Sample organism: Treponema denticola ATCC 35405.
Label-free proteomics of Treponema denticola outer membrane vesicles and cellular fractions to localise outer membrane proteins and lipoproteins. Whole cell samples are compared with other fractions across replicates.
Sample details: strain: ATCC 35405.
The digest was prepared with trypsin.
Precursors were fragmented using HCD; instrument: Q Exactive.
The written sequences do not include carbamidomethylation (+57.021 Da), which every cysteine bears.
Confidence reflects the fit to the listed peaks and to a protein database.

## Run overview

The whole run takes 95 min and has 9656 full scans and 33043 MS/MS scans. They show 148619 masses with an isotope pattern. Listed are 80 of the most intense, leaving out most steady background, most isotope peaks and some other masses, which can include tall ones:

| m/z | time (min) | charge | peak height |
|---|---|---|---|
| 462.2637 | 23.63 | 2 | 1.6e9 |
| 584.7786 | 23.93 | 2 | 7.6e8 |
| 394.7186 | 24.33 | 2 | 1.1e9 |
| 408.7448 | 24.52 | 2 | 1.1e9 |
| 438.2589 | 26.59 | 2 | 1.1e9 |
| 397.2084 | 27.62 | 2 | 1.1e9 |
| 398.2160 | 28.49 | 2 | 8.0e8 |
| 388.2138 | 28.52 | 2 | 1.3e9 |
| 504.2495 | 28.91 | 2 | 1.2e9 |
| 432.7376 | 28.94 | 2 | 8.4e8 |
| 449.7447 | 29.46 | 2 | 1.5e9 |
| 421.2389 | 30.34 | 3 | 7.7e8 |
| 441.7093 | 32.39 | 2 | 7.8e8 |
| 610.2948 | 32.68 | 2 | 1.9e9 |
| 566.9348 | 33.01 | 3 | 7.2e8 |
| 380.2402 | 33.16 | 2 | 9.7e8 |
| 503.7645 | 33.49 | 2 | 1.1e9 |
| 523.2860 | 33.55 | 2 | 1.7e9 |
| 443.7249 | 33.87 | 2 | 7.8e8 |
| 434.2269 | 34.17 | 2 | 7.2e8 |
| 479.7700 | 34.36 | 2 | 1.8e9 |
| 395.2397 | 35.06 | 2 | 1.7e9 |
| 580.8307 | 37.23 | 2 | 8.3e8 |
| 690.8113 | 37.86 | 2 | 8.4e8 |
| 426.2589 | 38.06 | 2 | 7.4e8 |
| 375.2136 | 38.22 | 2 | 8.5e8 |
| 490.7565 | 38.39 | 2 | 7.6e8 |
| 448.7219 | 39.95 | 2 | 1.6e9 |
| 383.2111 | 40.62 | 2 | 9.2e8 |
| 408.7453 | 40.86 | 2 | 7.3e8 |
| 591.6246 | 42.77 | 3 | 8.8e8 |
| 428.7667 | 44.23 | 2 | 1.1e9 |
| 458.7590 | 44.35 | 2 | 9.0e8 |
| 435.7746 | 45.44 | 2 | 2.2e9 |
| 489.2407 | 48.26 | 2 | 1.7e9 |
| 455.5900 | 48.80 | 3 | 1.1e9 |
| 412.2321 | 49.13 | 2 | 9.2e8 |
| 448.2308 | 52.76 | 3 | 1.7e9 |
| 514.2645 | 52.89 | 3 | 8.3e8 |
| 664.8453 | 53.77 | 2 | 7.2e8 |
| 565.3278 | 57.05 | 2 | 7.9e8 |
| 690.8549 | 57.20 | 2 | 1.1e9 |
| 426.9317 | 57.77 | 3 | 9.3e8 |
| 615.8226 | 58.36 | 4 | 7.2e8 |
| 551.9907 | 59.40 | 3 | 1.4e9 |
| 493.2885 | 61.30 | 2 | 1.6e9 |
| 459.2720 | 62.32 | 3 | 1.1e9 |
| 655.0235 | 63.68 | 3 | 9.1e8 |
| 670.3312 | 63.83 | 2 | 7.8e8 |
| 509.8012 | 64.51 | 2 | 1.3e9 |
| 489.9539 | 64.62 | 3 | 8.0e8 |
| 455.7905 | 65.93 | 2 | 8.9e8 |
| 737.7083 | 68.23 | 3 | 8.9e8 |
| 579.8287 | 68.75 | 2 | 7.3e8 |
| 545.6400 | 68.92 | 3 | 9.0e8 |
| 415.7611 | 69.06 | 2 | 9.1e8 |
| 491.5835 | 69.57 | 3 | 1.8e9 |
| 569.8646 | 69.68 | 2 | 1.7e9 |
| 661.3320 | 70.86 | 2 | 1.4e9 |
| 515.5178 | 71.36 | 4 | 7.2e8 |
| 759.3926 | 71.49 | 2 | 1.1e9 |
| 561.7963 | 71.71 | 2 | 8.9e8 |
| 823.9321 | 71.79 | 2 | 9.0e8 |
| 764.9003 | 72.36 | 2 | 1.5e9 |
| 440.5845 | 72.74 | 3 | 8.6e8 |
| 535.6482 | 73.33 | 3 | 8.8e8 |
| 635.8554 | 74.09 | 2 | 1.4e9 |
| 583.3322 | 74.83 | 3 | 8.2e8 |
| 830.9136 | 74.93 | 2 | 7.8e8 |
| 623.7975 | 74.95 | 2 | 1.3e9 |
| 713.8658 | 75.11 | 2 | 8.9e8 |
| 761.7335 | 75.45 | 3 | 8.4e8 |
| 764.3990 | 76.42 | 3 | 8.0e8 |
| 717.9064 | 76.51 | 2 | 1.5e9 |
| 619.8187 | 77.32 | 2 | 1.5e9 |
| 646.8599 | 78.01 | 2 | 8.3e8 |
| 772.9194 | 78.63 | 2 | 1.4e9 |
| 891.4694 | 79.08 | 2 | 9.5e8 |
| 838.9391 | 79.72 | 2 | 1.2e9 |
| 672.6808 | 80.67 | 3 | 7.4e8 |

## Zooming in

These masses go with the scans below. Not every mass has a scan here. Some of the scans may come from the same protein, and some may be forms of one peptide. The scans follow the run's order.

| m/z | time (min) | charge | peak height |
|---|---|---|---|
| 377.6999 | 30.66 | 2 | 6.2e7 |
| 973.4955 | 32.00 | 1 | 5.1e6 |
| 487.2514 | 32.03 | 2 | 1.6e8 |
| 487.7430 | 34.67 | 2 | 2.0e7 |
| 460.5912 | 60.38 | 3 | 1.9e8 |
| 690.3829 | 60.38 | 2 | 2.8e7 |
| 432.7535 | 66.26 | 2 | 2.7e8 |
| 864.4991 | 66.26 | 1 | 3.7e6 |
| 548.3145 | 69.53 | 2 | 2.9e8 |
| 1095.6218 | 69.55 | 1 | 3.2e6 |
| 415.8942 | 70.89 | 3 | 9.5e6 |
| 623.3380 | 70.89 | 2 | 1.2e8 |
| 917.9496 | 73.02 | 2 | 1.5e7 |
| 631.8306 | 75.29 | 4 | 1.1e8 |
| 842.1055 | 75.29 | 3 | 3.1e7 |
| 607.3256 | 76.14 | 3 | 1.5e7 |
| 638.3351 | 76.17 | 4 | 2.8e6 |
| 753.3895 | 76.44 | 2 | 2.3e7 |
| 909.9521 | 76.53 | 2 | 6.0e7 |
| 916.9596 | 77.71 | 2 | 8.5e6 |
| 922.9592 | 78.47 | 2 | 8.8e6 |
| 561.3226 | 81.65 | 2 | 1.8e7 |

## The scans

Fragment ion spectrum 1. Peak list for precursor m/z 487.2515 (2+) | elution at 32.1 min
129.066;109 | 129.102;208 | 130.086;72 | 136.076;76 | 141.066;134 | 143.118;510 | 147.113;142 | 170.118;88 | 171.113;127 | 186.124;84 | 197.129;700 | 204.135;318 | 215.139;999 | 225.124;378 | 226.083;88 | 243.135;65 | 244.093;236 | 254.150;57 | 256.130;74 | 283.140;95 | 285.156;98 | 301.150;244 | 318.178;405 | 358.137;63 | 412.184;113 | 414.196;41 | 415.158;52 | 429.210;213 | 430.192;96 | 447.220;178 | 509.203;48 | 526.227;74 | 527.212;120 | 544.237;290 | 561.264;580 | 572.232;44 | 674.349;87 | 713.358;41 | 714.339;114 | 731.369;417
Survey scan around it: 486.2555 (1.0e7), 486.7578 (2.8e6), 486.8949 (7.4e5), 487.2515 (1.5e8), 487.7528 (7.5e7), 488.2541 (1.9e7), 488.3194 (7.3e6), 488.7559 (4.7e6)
Leading candidate: ELGLNENGK
Probability correct: 99%
Fragment ions: 147.113 (y1), 204.135 (y2), 318.178 (y3), 447.220 (y4), 561.264 (y5), 674.349 (y6), 731.369 (y7), 243.135 (b2), 129.102 (y1-H2O), 130.086 (y1-NH3), 186.124 (y2-H2O), 301.150 (y3-NH3), 429.210 (y4-H2O), 430.192 (y4-NH3), 544.237 (y5-NH3), 713.358 (y7-H2O), 714.339 (y7-NH3), 225.124 (b2-H2O), 215.139 (a2), 143.118 (int(LG-CO)), 171.113 (int(LG)), 226.083 (int(NE-H2O)), 244.093 (int(NE)), 285.156 (int(GLN)), 358.137 (int(NEN)), 414.196 (int(GLNE)), 415.158 (int(NENG))

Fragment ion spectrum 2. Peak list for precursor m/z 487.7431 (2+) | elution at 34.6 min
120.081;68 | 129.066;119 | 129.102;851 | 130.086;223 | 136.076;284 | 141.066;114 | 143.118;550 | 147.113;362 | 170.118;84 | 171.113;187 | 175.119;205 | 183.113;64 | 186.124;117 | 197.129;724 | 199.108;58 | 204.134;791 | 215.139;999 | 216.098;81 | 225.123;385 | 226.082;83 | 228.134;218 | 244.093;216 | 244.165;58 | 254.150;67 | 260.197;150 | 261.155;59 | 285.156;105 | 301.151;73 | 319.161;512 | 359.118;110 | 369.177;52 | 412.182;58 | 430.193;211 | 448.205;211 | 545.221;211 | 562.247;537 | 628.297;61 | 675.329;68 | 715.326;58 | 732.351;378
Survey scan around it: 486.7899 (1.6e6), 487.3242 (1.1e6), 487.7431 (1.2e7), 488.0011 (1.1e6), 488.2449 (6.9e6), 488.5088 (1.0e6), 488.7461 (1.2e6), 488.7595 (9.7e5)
Against scan 1, the neutral mass is about 0.98 Da heavier. Shared peaks include that scan's y1 and y2. Moved by the same mass: scan 1's y3 to 319.161, y4 to 448.205, y5 to 562.247, y6 to 675.329, y7 to 732.351.
Leading candidate: ELGLNEN[Deamidated]GK
Probability correct: 99%
Fragment ions: 147.113 (y1), 204.134 (y2), 319.161 (y3), 448.205 (y4), 562.247 (y5), 675.329 (y6), 732.351 (y7), 129.102 (y1-H2O), 130.086 (y1-NH3), 186.124 (y2-H2O), 301.151 (y3-H2O), 430.193 (y4-H2O), 545.221 (y5-NH3), 715.326 (y7-NH3), 225.123 (b2-H2O), 215.139 (a2), 143.118 (int(LG-CO)), 171.113 (int(LG)), 216.098 (int(NE-CO)), 226.082 (int(NE-H2O)), 228.134 (int(LN)), 244.093 (int(NE)), 285.156 (int(GLN)), 359.118 (int(NEN[Deamidated]))

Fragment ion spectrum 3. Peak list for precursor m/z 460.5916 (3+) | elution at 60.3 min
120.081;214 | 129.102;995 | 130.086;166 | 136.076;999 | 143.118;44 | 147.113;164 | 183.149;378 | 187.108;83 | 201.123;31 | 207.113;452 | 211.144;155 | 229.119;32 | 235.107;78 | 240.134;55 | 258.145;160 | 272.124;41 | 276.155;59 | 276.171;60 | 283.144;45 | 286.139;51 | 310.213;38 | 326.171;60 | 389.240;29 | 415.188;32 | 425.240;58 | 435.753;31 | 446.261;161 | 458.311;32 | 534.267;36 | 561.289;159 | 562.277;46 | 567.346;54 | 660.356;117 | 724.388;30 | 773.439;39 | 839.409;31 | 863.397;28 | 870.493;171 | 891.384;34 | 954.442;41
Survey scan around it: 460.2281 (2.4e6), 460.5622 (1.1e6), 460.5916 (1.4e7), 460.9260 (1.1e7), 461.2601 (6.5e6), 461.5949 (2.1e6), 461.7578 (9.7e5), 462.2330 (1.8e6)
Leading candidate: AYFKPIVDGLEK
Probability correct: 99%
Fragment ions: 147.113 (y1), 276.155 (y2), 389.240 (y3), 446.261 (y4), 561.289 (y5), 660.356 (y6), 773.439 (y7), 870.493 (y8), 435.753 (y8(2+)), 235.107 (b2), 129.102 (y1-H2O), 130.086 (y1-NH3), 258.145 (y2-H2O), 207.113 (a2), 183.149 (int(PI-CO)), 211.144 (int(PI)), 272.124 (int(VDG)), 276.171 (int(FK)), 286.139 (int(DGL)), 310.213 (int(PIV)), 425.240 (int(PIVD)), 120.081 (Imm-F), 136.076 (Imm-Y)

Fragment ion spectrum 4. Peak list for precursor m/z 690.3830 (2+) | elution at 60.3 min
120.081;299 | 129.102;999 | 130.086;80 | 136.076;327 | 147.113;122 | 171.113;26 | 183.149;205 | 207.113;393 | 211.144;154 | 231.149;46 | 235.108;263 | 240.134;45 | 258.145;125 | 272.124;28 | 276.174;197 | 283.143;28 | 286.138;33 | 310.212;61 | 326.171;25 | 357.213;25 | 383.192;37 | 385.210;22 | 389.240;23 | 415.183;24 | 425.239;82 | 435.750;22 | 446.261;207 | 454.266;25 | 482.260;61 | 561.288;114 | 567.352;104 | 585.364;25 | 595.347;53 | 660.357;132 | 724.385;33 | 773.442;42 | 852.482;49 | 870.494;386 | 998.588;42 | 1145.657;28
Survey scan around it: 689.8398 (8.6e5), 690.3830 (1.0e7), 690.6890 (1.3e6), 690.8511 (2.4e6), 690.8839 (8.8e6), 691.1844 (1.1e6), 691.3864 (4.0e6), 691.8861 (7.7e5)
Same neutral mass as scan 3, in a different charge state and at about the same time. Shared peaks include that scan's y1, y3, y4, y5, y6, y7, y8 and y8(2+).
Leading candidate: AYFKPIVDGLEK
Probability correct: 99%
Fragment ions: 147.113 (y1), 389.240 (y3), 446.261 (y4), 561.288 (y5), 660.357 (y6), 773.442 (y7), 870.494 (y8), 435.750 (y8(2+)), 998.588 (y9), 1145.657 (y10), 235.108 (b2), 129.102 (y1-H2O), 130.086 (y1-NH3), 258.145 (y2-H2O), 852.482 (y8-H2O), 207.113 (a2), 171.113 (int(GL)), 183.149 (int(PI-CO)), 211.144 (int(PI)), 272.124 (int(VDG)), 286.138 (int(DGL)), 310.212 (int(PIV)), 385.210 (int(IVDG)), 415.183 (int(DGLE)), 425.239 (int(PIVD)), 482.260 (int(PIVDG)), 595.347 (int(PIVDGL)), 120.081 (Imm-F), 136.076 (Imm-Y)

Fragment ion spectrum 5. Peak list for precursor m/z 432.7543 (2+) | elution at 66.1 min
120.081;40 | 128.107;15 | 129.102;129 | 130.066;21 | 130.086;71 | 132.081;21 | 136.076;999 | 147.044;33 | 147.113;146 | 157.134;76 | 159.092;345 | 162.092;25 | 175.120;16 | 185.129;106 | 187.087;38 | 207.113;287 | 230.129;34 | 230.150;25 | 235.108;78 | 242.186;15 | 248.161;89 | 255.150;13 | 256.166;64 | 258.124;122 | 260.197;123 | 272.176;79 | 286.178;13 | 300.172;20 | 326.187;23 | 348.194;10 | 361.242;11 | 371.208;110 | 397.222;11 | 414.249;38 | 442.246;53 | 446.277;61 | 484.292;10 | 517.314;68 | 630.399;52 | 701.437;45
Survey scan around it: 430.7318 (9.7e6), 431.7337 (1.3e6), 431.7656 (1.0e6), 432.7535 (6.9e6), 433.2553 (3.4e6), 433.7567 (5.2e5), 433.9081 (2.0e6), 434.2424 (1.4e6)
Leading candidate: YALAWIK
Probability correct: 99%
Fragment ions: 147.113 (y1), 260.197 (y2), 446.277 (y3), 517.314 (y4), 630.399 (y5), 701.437 (y6), 235.108 (b2), 348.194 (b3), 129.102 (y1-H2O), 130.086 (y1-NH3), 242.186 (y2-H2O), 207.113 (a2), 157.134 (int(AL-CO)), 185.129 (int(AL)), 230.129 (int(AW-CO)), 256.166 (int(ALA)), 258.124 (int(AW)), 272.176 (int(WI-CO)), 300.172 (int(WI)), 371.208 (int(LAW)), 442.246 (int(ALAW)), 484.292 (int(LAWI)), 136.076 (Imm-Y), 159.092 (Imm-W)

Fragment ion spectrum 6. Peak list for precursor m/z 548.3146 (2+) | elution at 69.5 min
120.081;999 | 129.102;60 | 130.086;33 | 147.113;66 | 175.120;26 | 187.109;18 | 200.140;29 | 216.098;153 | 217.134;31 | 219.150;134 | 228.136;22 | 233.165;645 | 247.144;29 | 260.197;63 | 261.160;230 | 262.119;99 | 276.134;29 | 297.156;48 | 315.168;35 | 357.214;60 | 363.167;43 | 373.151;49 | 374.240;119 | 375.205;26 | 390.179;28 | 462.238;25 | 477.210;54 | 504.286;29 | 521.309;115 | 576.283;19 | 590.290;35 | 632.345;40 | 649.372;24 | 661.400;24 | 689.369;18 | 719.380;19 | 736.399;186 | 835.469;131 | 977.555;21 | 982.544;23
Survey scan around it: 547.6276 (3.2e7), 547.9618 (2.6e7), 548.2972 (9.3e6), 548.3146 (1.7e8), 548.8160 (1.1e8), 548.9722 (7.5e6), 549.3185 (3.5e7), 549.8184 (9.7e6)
Leading candidate: LFVSQFNLK
Probability correct: 99%
Fragment ions: 147.113 (y1), 260.197 (y2), 374.240 (y3), 521.309 (y4), 649.372 (y5), 736.399 (y6), 835.469 (y7), 982.544 (y8), 261.160 (b2), 129.102 (y1-H2O), 130.086 (y1-NH3), 357.214 (y3-NH3), 504.286 (y4-NH3), 632.345 (y5-NH3), 719.380 (y6-NH3), 233.165 (a2), 187.109 (int(VS)), 200.140 (int(NL-CO)), 216.098 (int(SQ)), 219.150 (int(FV-CO)), 228.136 (int(NL)), 247.144 (int(FV)), 262.119 (int(FN)), 276.134 (int(QF)), 297.156 (int(VSQ-H2O)), 315.168 (int(VSQ)), 363.167 (int(SQF)), 375.205 (int(FNL)), 390.179 (int(QFN)), 462.238 (int(FVSQ)), 477.210 (int(SQFN)), 120.081 (Imm-F)

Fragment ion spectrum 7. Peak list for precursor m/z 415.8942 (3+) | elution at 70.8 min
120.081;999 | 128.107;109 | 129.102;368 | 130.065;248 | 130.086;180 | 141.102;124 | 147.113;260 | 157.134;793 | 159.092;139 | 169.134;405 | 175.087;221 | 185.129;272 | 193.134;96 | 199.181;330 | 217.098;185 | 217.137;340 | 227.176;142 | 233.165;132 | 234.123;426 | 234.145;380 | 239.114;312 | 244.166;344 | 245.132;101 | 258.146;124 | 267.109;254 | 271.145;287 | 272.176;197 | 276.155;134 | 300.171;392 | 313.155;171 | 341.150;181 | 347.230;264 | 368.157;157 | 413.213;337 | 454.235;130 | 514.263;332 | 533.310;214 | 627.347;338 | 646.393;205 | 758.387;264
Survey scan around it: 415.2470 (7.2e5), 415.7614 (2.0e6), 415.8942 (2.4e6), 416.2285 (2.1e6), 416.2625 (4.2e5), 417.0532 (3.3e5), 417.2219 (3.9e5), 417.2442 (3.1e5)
Leading candidate: NFLLMLTHEK
Probability correct: 99%
Fragment ions: 147.113 (y1), 276.155 (y2), 413.213 (y3), 514.263 (y4), 627.347 (y5), 758.387 (y6), 129.102 (y1-H2O), 130.086 (y1-NH3), 258.146 (y2-H2O), 234.123 (a2), 368.157 (int(THE)), 120.081 (Imm-F)

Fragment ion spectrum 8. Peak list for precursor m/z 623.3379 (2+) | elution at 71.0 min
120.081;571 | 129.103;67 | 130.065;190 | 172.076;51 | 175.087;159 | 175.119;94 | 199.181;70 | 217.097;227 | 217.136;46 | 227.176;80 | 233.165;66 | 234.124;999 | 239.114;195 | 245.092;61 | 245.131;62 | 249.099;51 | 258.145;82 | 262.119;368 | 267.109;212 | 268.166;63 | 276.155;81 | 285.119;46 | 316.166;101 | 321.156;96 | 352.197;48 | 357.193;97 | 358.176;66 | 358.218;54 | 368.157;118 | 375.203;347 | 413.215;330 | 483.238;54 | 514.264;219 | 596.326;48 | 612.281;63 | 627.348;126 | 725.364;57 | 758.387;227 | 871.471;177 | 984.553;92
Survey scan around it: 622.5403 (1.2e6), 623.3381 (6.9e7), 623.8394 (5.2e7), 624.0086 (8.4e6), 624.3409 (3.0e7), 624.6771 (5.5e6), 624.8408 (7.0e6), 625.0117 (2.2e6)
The same neutral mass as scan 7, in a different charge state and at about the same time. Shared peaks include that scan's y2, y3, y4, y5 and y6.
Leading candidate: NFLLMLTHEK
Probability correct: 99%
Fragment ions: 276.155 (y2), 413.215 (y3), 514.264 (y4), 627.348 (y5), 758.387 (y6), 871.471 (y7), 984.553 (y8), 262.119 (b2), 375.203 (b3), 129.103 (y1-H2O), 258.145 (y2-H2O), 245.092 (b2-NH3), 357.193 (b3-H2O), 358.176 (b3-NH3), 234.124 (a2), 199.181 (int(LL-CO)), 217.136 (int(LM-CO)), 227.176 (int(LL)), 239.114 (int(TH)), 245.131 (int(LM)), 249.099 (int(HE-H2O)), 267.109 (int(HE)), 352.197 (int(LTH)), 358.218 (int(LLM)), 368.157 (int(THE)), 483.238 (int(MLTH)), 120.081 (Imm-F)

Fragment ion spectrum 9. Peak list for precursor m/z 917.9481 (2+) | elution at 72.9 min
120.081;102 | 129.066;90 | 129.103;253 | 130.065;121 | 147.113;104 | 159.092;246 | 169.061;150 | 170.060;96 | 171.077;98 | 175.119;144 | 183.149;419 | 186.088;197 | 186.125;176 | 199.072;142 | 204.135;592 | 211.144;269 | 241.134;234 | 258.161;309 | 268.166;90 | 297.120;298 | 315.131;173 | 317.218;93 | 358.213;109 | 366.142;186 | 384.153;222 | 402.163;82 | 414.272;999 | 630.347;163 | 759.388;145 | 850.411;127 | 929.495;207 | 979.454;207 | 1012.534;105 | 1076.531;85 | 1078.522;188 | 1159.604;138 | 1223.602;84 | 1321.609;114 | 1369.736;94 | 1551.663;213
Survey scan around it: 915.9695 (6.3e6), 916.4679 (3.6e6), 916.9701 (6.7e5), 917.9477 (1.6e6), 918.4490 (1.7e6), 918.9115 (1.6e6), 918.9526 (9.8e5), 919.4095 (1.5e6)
Leading candidate: EGQSPLFM[Oxidation]GLESEPIGK
Probability correct: 99%
Fragment ions: 147.113 (y1), 204.135 (y2), 317.218 (y3), 414.272 (y4), 630.347 (y6), 759.388 (y7), 929.495 (y9), 1076.531 (y10), 1223.602 (y11), 315.131 (b3), 402.163 (b4), 129.103 (y1-H2O), 186.125 (y2-H2O), 1012.534 (y10-CH4SO), 1159.604 (y11-CH4SO), 1369.736 (y13-CH4SO), 169.061 (b2-H2O), 297.120 (b3-H2O), 384.153 (b4-H2O), 183.149 (int(PL-CO)), 186.088 (int(GQ)), 211.144 (int(PL)), 268.166 (int(PIG)), 358.213 (int(PLF)), 120.081 (Imm-F)
Probable second peptide in the scan: WVDDNEVETFTYYR, charge 2, m/z 918.91; its peaks: 175.119 (y1), 850.411 (y6), 979.454 (y7), 1078.522 (y8), 1321.609 (y10), 1551.663 (y12)

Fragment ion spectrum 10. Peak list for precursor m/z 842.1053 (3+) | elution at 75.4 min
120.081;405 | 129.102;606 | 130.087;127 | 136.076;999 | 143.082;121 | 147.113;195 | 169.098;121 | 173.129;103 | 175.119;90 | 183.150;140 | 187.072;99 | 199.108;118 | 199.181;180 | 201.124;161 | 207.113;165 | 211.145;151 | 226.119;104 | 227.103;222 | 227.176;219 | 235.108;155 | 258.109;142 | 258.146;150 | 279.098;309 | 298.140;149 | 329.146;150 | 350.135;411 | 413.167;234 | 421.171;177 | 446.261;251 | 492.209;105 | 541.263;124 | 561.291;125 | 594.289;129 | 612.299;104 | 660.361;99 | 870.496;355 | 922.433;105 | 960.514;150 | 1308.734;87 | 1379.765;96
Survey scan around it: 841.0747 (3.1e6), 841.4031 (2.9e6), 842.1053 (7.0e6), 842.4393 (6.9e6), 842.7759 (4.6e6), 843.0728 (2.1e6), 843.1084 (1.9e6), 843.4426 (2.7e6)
Against scan 3, the neutral mass is about 1144.54 Da heavier. Recurring here: scan 3's y1, y4, y5, y6 and y8.
Leading candidate: AAYDALPEADKAYFKPIVDGLEK
Probability correct: 99%
Fragment ions: 147.113 (y1), 446.261 (y4), 561.291 (y5), 660.361 (y6), 870.496 (y8), 1308.734 (y11), 1379.765 (y12), 960.514 (y17(2+)), 143.082 (b2), 421.171 (b4), 492.209 (b5), 129.102 (y1-H2O), 130.087 (y1-NH3), 258.146 (y2-H2O), 183.150 (int(LP-CO)), 187.072 (int(DA)), 199.108 (int(PE-CO)), 207.113 (int(AY-CO)), 211.145 (int(LP)), 227.103 (int(PE)), 235.108 (int(AY)), 279.098 (int(YD)), 298.140 (int(PEA)), 350.135 (int(AYD)), 413.167 (int(PEAD)), 541.263 (int(PEADK)), 612.299 (int(PEADKA)), 120.081 (Imm-F), 136.076 (Imm-Y)

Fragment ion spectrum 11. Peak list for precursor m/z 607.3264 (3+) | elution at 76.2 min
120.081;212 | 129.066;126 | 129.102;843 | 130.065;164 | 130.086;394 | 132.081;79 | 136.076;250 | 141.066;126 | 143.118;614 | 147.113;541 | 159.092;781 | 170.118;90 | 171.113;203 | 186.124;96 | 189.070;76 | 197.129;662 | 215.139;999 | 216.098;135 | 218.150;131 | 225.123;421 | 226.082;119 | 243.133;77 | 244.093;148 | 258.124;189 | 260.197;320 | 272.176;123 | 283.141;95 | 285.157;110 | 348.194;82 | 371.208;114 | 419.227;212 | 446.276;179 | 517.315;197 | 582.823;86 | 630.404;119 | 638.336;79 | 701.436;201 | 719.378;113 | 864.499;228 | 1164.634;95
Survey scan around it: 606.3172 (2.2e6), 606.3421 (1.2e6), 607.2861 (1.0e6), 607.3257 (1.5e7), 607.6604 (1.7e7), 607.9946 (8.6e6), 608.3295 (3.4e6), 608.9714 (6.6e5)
Against scan 1, the neutral mass is about 846.47 Da heavier. The peaks in common include that scan's b2 and y1. Shifted by that mass: that scan's y3 to 1164.634 (y10 here).
Leading candidate: ELGLNEN[Deamidated]GKYALAWIK
Probability correct: 95%
Fragment ions: 147.113 (y1), 260.197 (y2), 446.276 (y3), 517.315 (y4), 630.404 (y5), 701.436 (y6), 864.499 (y7), 1164.634 (y10), 582.823 (y10(2+)), 243.133 (b2), 129.102 (y1-H2O), 130.086 (y1-NH3), 638.336 (y11-H2O(2+)), 225.123 (b2-H2O), 215.139 (a2), 143.118 (int(LG-CO)), 171.113 (int(LG)), 186.124 (int(GK)), 216.098 (int(NE-CO)), 226.082 (int(NE-H2O)), 244.093 (int(NE)), 258.124 (int(AW)), 285.157 (int(GLN)), 348.194 (int(YAL)), 371.208 (int(LAW)), 419.227 (int(YALA)), 136.076 (Imm-Y), 159.092 (Imm-W)

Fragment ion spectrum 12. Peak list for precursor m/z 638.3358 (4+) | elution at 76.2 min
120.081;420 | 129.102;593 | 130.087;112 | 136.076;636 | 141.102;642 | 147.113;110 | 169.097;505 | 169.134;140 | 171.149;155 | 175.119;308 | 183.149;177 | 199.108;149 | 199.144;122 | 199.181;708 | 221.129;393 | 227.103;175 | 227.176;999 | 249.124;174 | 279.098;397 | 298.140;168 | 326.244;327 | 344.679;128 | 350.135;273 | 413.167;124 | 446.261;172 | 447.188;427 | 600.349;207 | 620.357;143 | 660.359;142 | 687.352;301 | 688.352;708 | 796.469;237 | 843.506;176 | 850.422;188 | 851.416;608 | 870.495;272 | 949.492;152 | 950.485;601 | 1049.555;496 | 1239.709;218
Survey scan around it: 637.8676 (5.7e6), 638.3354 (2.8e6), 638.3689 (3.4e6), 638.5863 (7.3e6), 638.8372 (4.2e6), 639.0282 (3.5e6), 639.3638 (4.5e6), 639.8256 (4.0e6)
Leading candidate: [Delta:H(2)C(2)]-AAYDALPEADKAYFKPIVDGLEK
Probability correct: 40%
Fragment ions: 147.113 (y1), 446.261 (y4), 660.359 (y6), 870.495 (y8), 169.097 (b2), 447.188 (b4), 129.102 (y1-H2O), 130.087 (y1-NH3), 141.102 (a2), 298.140 (int(PEA)), 350.135 (int(AYD)), 413.167 (int(PEAD)), 120.081 (Imm-F), 136.076 (Imm-Y)

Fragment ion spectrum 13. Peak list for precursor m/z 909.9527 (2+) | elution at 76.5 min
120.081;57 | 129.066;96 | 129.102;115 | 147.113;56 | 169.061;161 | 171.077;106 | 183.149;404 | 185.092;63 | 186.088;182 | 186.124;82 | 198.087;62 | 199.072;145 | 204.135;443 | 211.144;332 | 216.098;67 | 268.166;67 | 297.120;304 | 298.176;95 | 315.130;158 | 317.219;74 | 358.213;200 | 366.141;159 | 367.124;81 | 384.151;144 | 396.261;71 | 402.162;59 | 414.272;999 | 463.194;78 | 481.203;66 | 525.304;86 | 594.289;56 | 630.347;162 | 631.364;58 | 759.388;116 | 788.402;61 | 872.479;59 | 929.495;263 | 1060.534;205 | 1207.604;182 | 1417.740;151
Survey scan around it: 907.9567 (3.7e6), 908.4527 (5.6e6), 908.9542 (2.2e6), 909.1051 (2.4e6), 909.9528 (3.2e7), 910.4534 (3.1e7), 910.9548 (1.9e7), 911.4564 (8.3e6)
Against scan 9, the neutral mass is about 15.99 Da lighter. Recurring here: scan 9's b4, y1, y2, y3, y4, y6, y7 and y9. Shifted by that mass: scan 9's y10 to 1060.534, y11 to 1207.604.
Leading candidate: EGQSPLFMGLESEPIGK
Probability correct: 99%
Fragment ions: 147.113 (y1), 204.135 (y2), 317.219 (y3), 414.272 (y4), 630.347 (y6), 759.388 (y7), 872.479 (y8), 929.495 (y9), 1060.534 (y10), 1207.604 (y11), 1417.740 (y13), 315.130 (b3), 402.162 (b4), 129.102 (y1-H2O), 186.124 (y2-H2O), 396.261 (y4-H2O), 525.304 (y5-H2O), 169.061 (b2-H2O), 297.120 (b3-H2O), 384.151 (b4-H2O), 481.203 (b5-H2O), 594.289 (b6-H2O), 183.149 (int(PL-CO)), 185.092 (int(SP)), 186.088 (int(GQ)), 198.087 (int(QS-H2O)), 211.144 (int(PL)), 216.098 (int(QS)), 268.166 (int(PIG)), 298.176 (int(SPL)), 358.213 (int(PLF)), 120.081 (Imm-F)

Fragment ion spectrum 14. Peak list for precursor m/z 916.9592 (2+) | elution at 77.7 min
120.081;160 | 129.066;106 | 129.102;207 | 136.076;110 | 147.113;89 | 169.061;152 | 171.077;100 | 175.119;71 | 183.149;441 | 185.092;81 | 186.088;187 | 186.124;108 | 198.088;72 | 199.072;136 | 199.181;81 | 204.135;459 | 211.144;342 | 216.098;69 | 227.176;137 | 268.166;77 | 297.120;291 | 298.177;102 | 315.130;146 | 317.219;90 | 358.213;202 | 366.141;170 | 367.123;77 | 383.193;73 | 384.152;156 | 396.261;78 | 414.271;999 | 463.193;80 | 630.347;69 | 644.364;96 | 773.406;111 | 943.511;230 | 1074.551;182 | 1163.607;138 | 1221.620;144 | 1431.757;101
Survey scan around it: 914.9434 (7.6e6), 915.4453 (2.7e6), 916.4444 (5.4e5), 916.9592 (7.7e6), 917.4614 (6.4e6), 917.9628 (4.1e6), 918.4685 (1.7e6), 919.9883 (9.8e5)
Leading candidate: EGQSPLFMGLE[Methyl]SEPIGK
Probability correct: 45%
Other candidates: EGQSPLFMGLESE[Methyl]PIGK (45%)
Fragment ions, assuming the first: 147.113 (y1), 204.135 (y2), 317.219 (y3), 414.271 (y4), 630.347 (y6), 773.406 (y7), 943.511 (y9), 1074.551 (y10), 1221.620 (y11), 1431.757 (y13), 315.130 (b3), 129.102 (y1-H2O), 186.124 (y2-H2O), 396.261 (y4-H2O), 169.061 (b2-H2O), 297.120 (b3-H2O), 384.152 (b4-H2O), 183.149 (int(PL-CO)), 185.092 (int(SP)), 186.088 (int(GQ)), 198.088 (int(QS-H2O)), 211.144 (int(PL)), 216.098 (int(QS)), 268.166 (int(PIG)), 298.177 (int(SPL)), 358.213 (int(PLF)), 120.081 (Imm-F)

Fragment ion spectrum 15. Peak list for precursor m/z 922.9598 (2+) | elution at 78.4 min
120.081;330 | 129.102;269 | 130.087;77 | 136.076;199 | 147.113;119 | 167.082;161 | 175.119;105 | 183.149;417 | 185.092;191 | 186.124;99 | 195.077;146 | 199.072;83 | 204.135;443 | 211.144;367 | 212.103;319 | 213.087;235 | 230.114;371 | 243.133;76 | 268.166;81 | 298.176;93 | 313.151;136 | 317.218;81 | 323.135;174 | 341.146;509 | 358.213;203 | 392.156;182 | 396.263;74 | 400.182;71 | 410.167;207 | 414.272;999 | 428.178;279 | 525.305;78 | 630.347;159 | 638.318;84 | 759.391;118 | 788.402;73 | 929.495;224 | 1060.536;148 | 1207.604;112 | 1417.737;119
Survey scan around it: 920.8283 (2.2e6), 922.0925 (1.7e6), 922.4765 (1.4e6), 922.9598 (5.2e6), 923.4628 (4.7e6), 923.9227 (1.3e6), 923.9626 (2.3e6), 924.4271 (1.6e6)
Relative to scan 13, the neutral mass is about 26.01 Da heavier. Recurring here: that scan's y3, y4, y6, y7, y9, y10, y11 and y13. Moved by the same mass: that scan's b3 to 341.146, b4 to 428.178.
Leading candidate: [Delta:H(2)C(2)]-EGQSPLFMGLESEPIGK
Probability correct: 85%
Fragment ions: 147.113 (y1), 204.135 (y2), 317.218 (y3), 414.272 (y4), 630.347 (y6), 759.391 (y7), 929.495 (y9), 1060.536 (y10), 1207.604 (y11), 1417.737 (y13), 213.087 (b2), 341.146 (b3), 428.178 (b4), 638.318 (b6), 129.102 (y1-H2O), 130.087 (y1-NH3), 186.124 (y2-H2O), 396.263 (y4-H2O), 525.305 (y5-H2O), 195.077 (b2-H2O), 323.135 (b3-H2O), 410.167 (b4-H2O), 185.092 (a2), 313.151 (a3), 400.182 (a4), 183.149 (int(PL-CO)), 211.144 (int(PL)), 243.133 (int(LE)), 268.166 (int(PIG)), 298.176 (int(SPL)), 358.213 (int(PLF)), 120.081 (Imm-F)

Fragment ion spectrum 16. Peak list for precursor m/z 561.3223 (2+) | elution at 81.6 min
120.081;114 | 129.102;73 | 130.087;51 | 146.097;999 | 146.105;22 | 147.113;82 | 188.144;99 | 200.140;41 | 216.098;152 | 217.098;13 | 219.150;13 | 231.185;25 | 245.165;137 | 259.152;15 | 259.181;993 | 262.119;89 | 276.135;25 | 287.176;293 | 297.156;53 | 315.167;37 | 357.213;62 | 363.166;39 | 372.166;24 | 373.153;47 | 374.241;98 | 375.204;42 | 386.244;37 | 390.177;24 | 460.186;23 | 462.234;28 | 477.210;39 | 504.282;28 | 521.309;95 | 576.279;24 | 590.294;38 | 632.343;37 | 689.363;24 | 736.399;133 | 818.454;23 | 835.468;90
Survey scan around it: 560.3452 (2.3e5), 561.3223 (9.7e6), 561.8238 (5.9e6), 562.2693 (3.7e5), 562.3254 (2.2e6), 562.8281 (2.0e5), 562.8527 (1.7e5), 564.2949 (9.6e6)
Relative to scan 6, this peptide measures about 26.02 Da heavier. Shared peaks include that scan's y1, y3, y4, y6 and y7. Moved by the same mass: scan 6's b2 to 287.176.
Leading candidate: [Delta:H(2)C(2)]-LFVSQFNLK
Probability correct: 90%
Fragment ions: 147.113 (y1), 374.241 (y3), 521.309 (y4), 736.399 (y6), 835.468 (y7), 287.176 (b2), 386.244 (b3), 129.102 (y1-H2O), 130.087 (y1-NH3), 357.213 (y3-NH3), 504.282 (y4-NH3), 632.343 (y5-NH3), 259.181 (a2), 216.098 (int(SQ)), 262.119 (int(FN)), 276.135 (int(QF)), 297.156 (int(VSQ-H2O)), 315.167 (int(VSQ)), 363.166 (int(SQF)), 375.204 (int(FNL)), 390.177 (int(QFN)), 462.234 (int(FVSQ)), 477.210 (int(SQFN)), 120.081 (Imm-F)

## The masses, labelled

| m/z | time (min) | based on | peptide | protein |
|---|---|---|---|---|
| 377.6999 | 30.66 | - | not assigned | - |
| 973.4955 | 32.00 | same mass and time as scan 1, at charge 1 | ELGLNENGK | Lipoprotein (Q73RA5) |
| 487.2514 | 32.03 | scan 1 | ELGLNENGK | Lipoprotein (Q73RA5) |
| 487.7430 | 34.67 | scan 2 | ELGLNEN[Deamidated]GK | Lipoprotein (Q73RA5) |
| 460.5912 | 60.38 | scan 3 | AYFKPIVDGLEK | Lipoprotein (Q73RA5) |
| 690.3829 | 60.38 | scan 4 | AYFKPIVDGLEK | Lipoprotein (Q73RA5) |
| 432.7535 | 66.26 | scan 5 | YALAWIK | Lipoprotein (Q73RA5) |
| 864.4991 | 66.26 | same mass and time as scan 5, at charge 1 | YALAWIK | Lipoprotein (Q73RA5) |
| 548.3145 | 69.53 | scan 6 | LFVSQFNLK | Lipoprotein (Q73RA5) |
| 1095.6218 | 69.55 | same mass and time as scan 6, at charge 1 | LFVSQFNLK | Lipoprotein (Q73RA5) |
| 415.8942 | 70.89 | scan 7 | NFLLMLTHEK | Lipoprotein (Q73RA5) |
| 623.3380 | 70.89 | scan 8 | NFLLMLTHEK | Lipoprotein (Q73RA5) |
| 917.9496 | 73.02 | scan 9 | EGQSPLFM[Oxidation]GLESEPIGK | Lipoprotein (Q73RA5) |
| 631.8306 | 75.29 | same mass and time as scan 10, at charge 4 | AAYDALPEADKAYFKPIVDGLEK | Lipoprotein (Q73RA5) |
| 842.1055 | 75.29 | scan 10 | AAYDALPEADKAYFKPIVDGLEK | Lipoprotein (Q73RA5) |
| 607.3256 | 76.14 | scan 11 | ELGLNEN[Deamidated]GKYALAWIK | Lipoprotein (Q73RA5) |
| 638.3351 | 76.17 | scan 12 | [Delta:H(2)C(2)]-AAYDALPEADKAYFKPIVDGLEK (only a guess) | Lipoprotein (Q73RA5), if the peptide is right |
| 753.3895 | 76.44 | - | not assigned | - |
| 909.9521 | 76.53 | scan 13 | EGQSPLFMGLESEPIGK | Lipoprotein (Q73RA5) |
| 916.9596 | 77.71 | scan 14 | EGQSPLFMGLE[Methyl]SEPIGK (site uncertain) | Lipoprotein (Q73RA5) |
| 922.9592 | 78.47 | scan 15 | [Delta:H(2)C(2)]-EGQSPLFMGLESEPIGK | Lipoprotein (Q73RA5) |
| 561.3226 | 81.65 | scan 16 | [Delta:H(2)C(2)]-LFVSQFNLK | Lipoprotein (Q73RA5) |

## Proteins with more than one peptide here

- Scans 1, 2, 3, 4, 5, 6, 7, 8, 9, 10, 11, 13, 14, 15 and 16: 8 peptides of Lipoprotein (TDE_0186, Q73RA5). These scans cover residues 187-213, 220-242 and 246-270 of its 441 residues. Scan 12 may belong here too.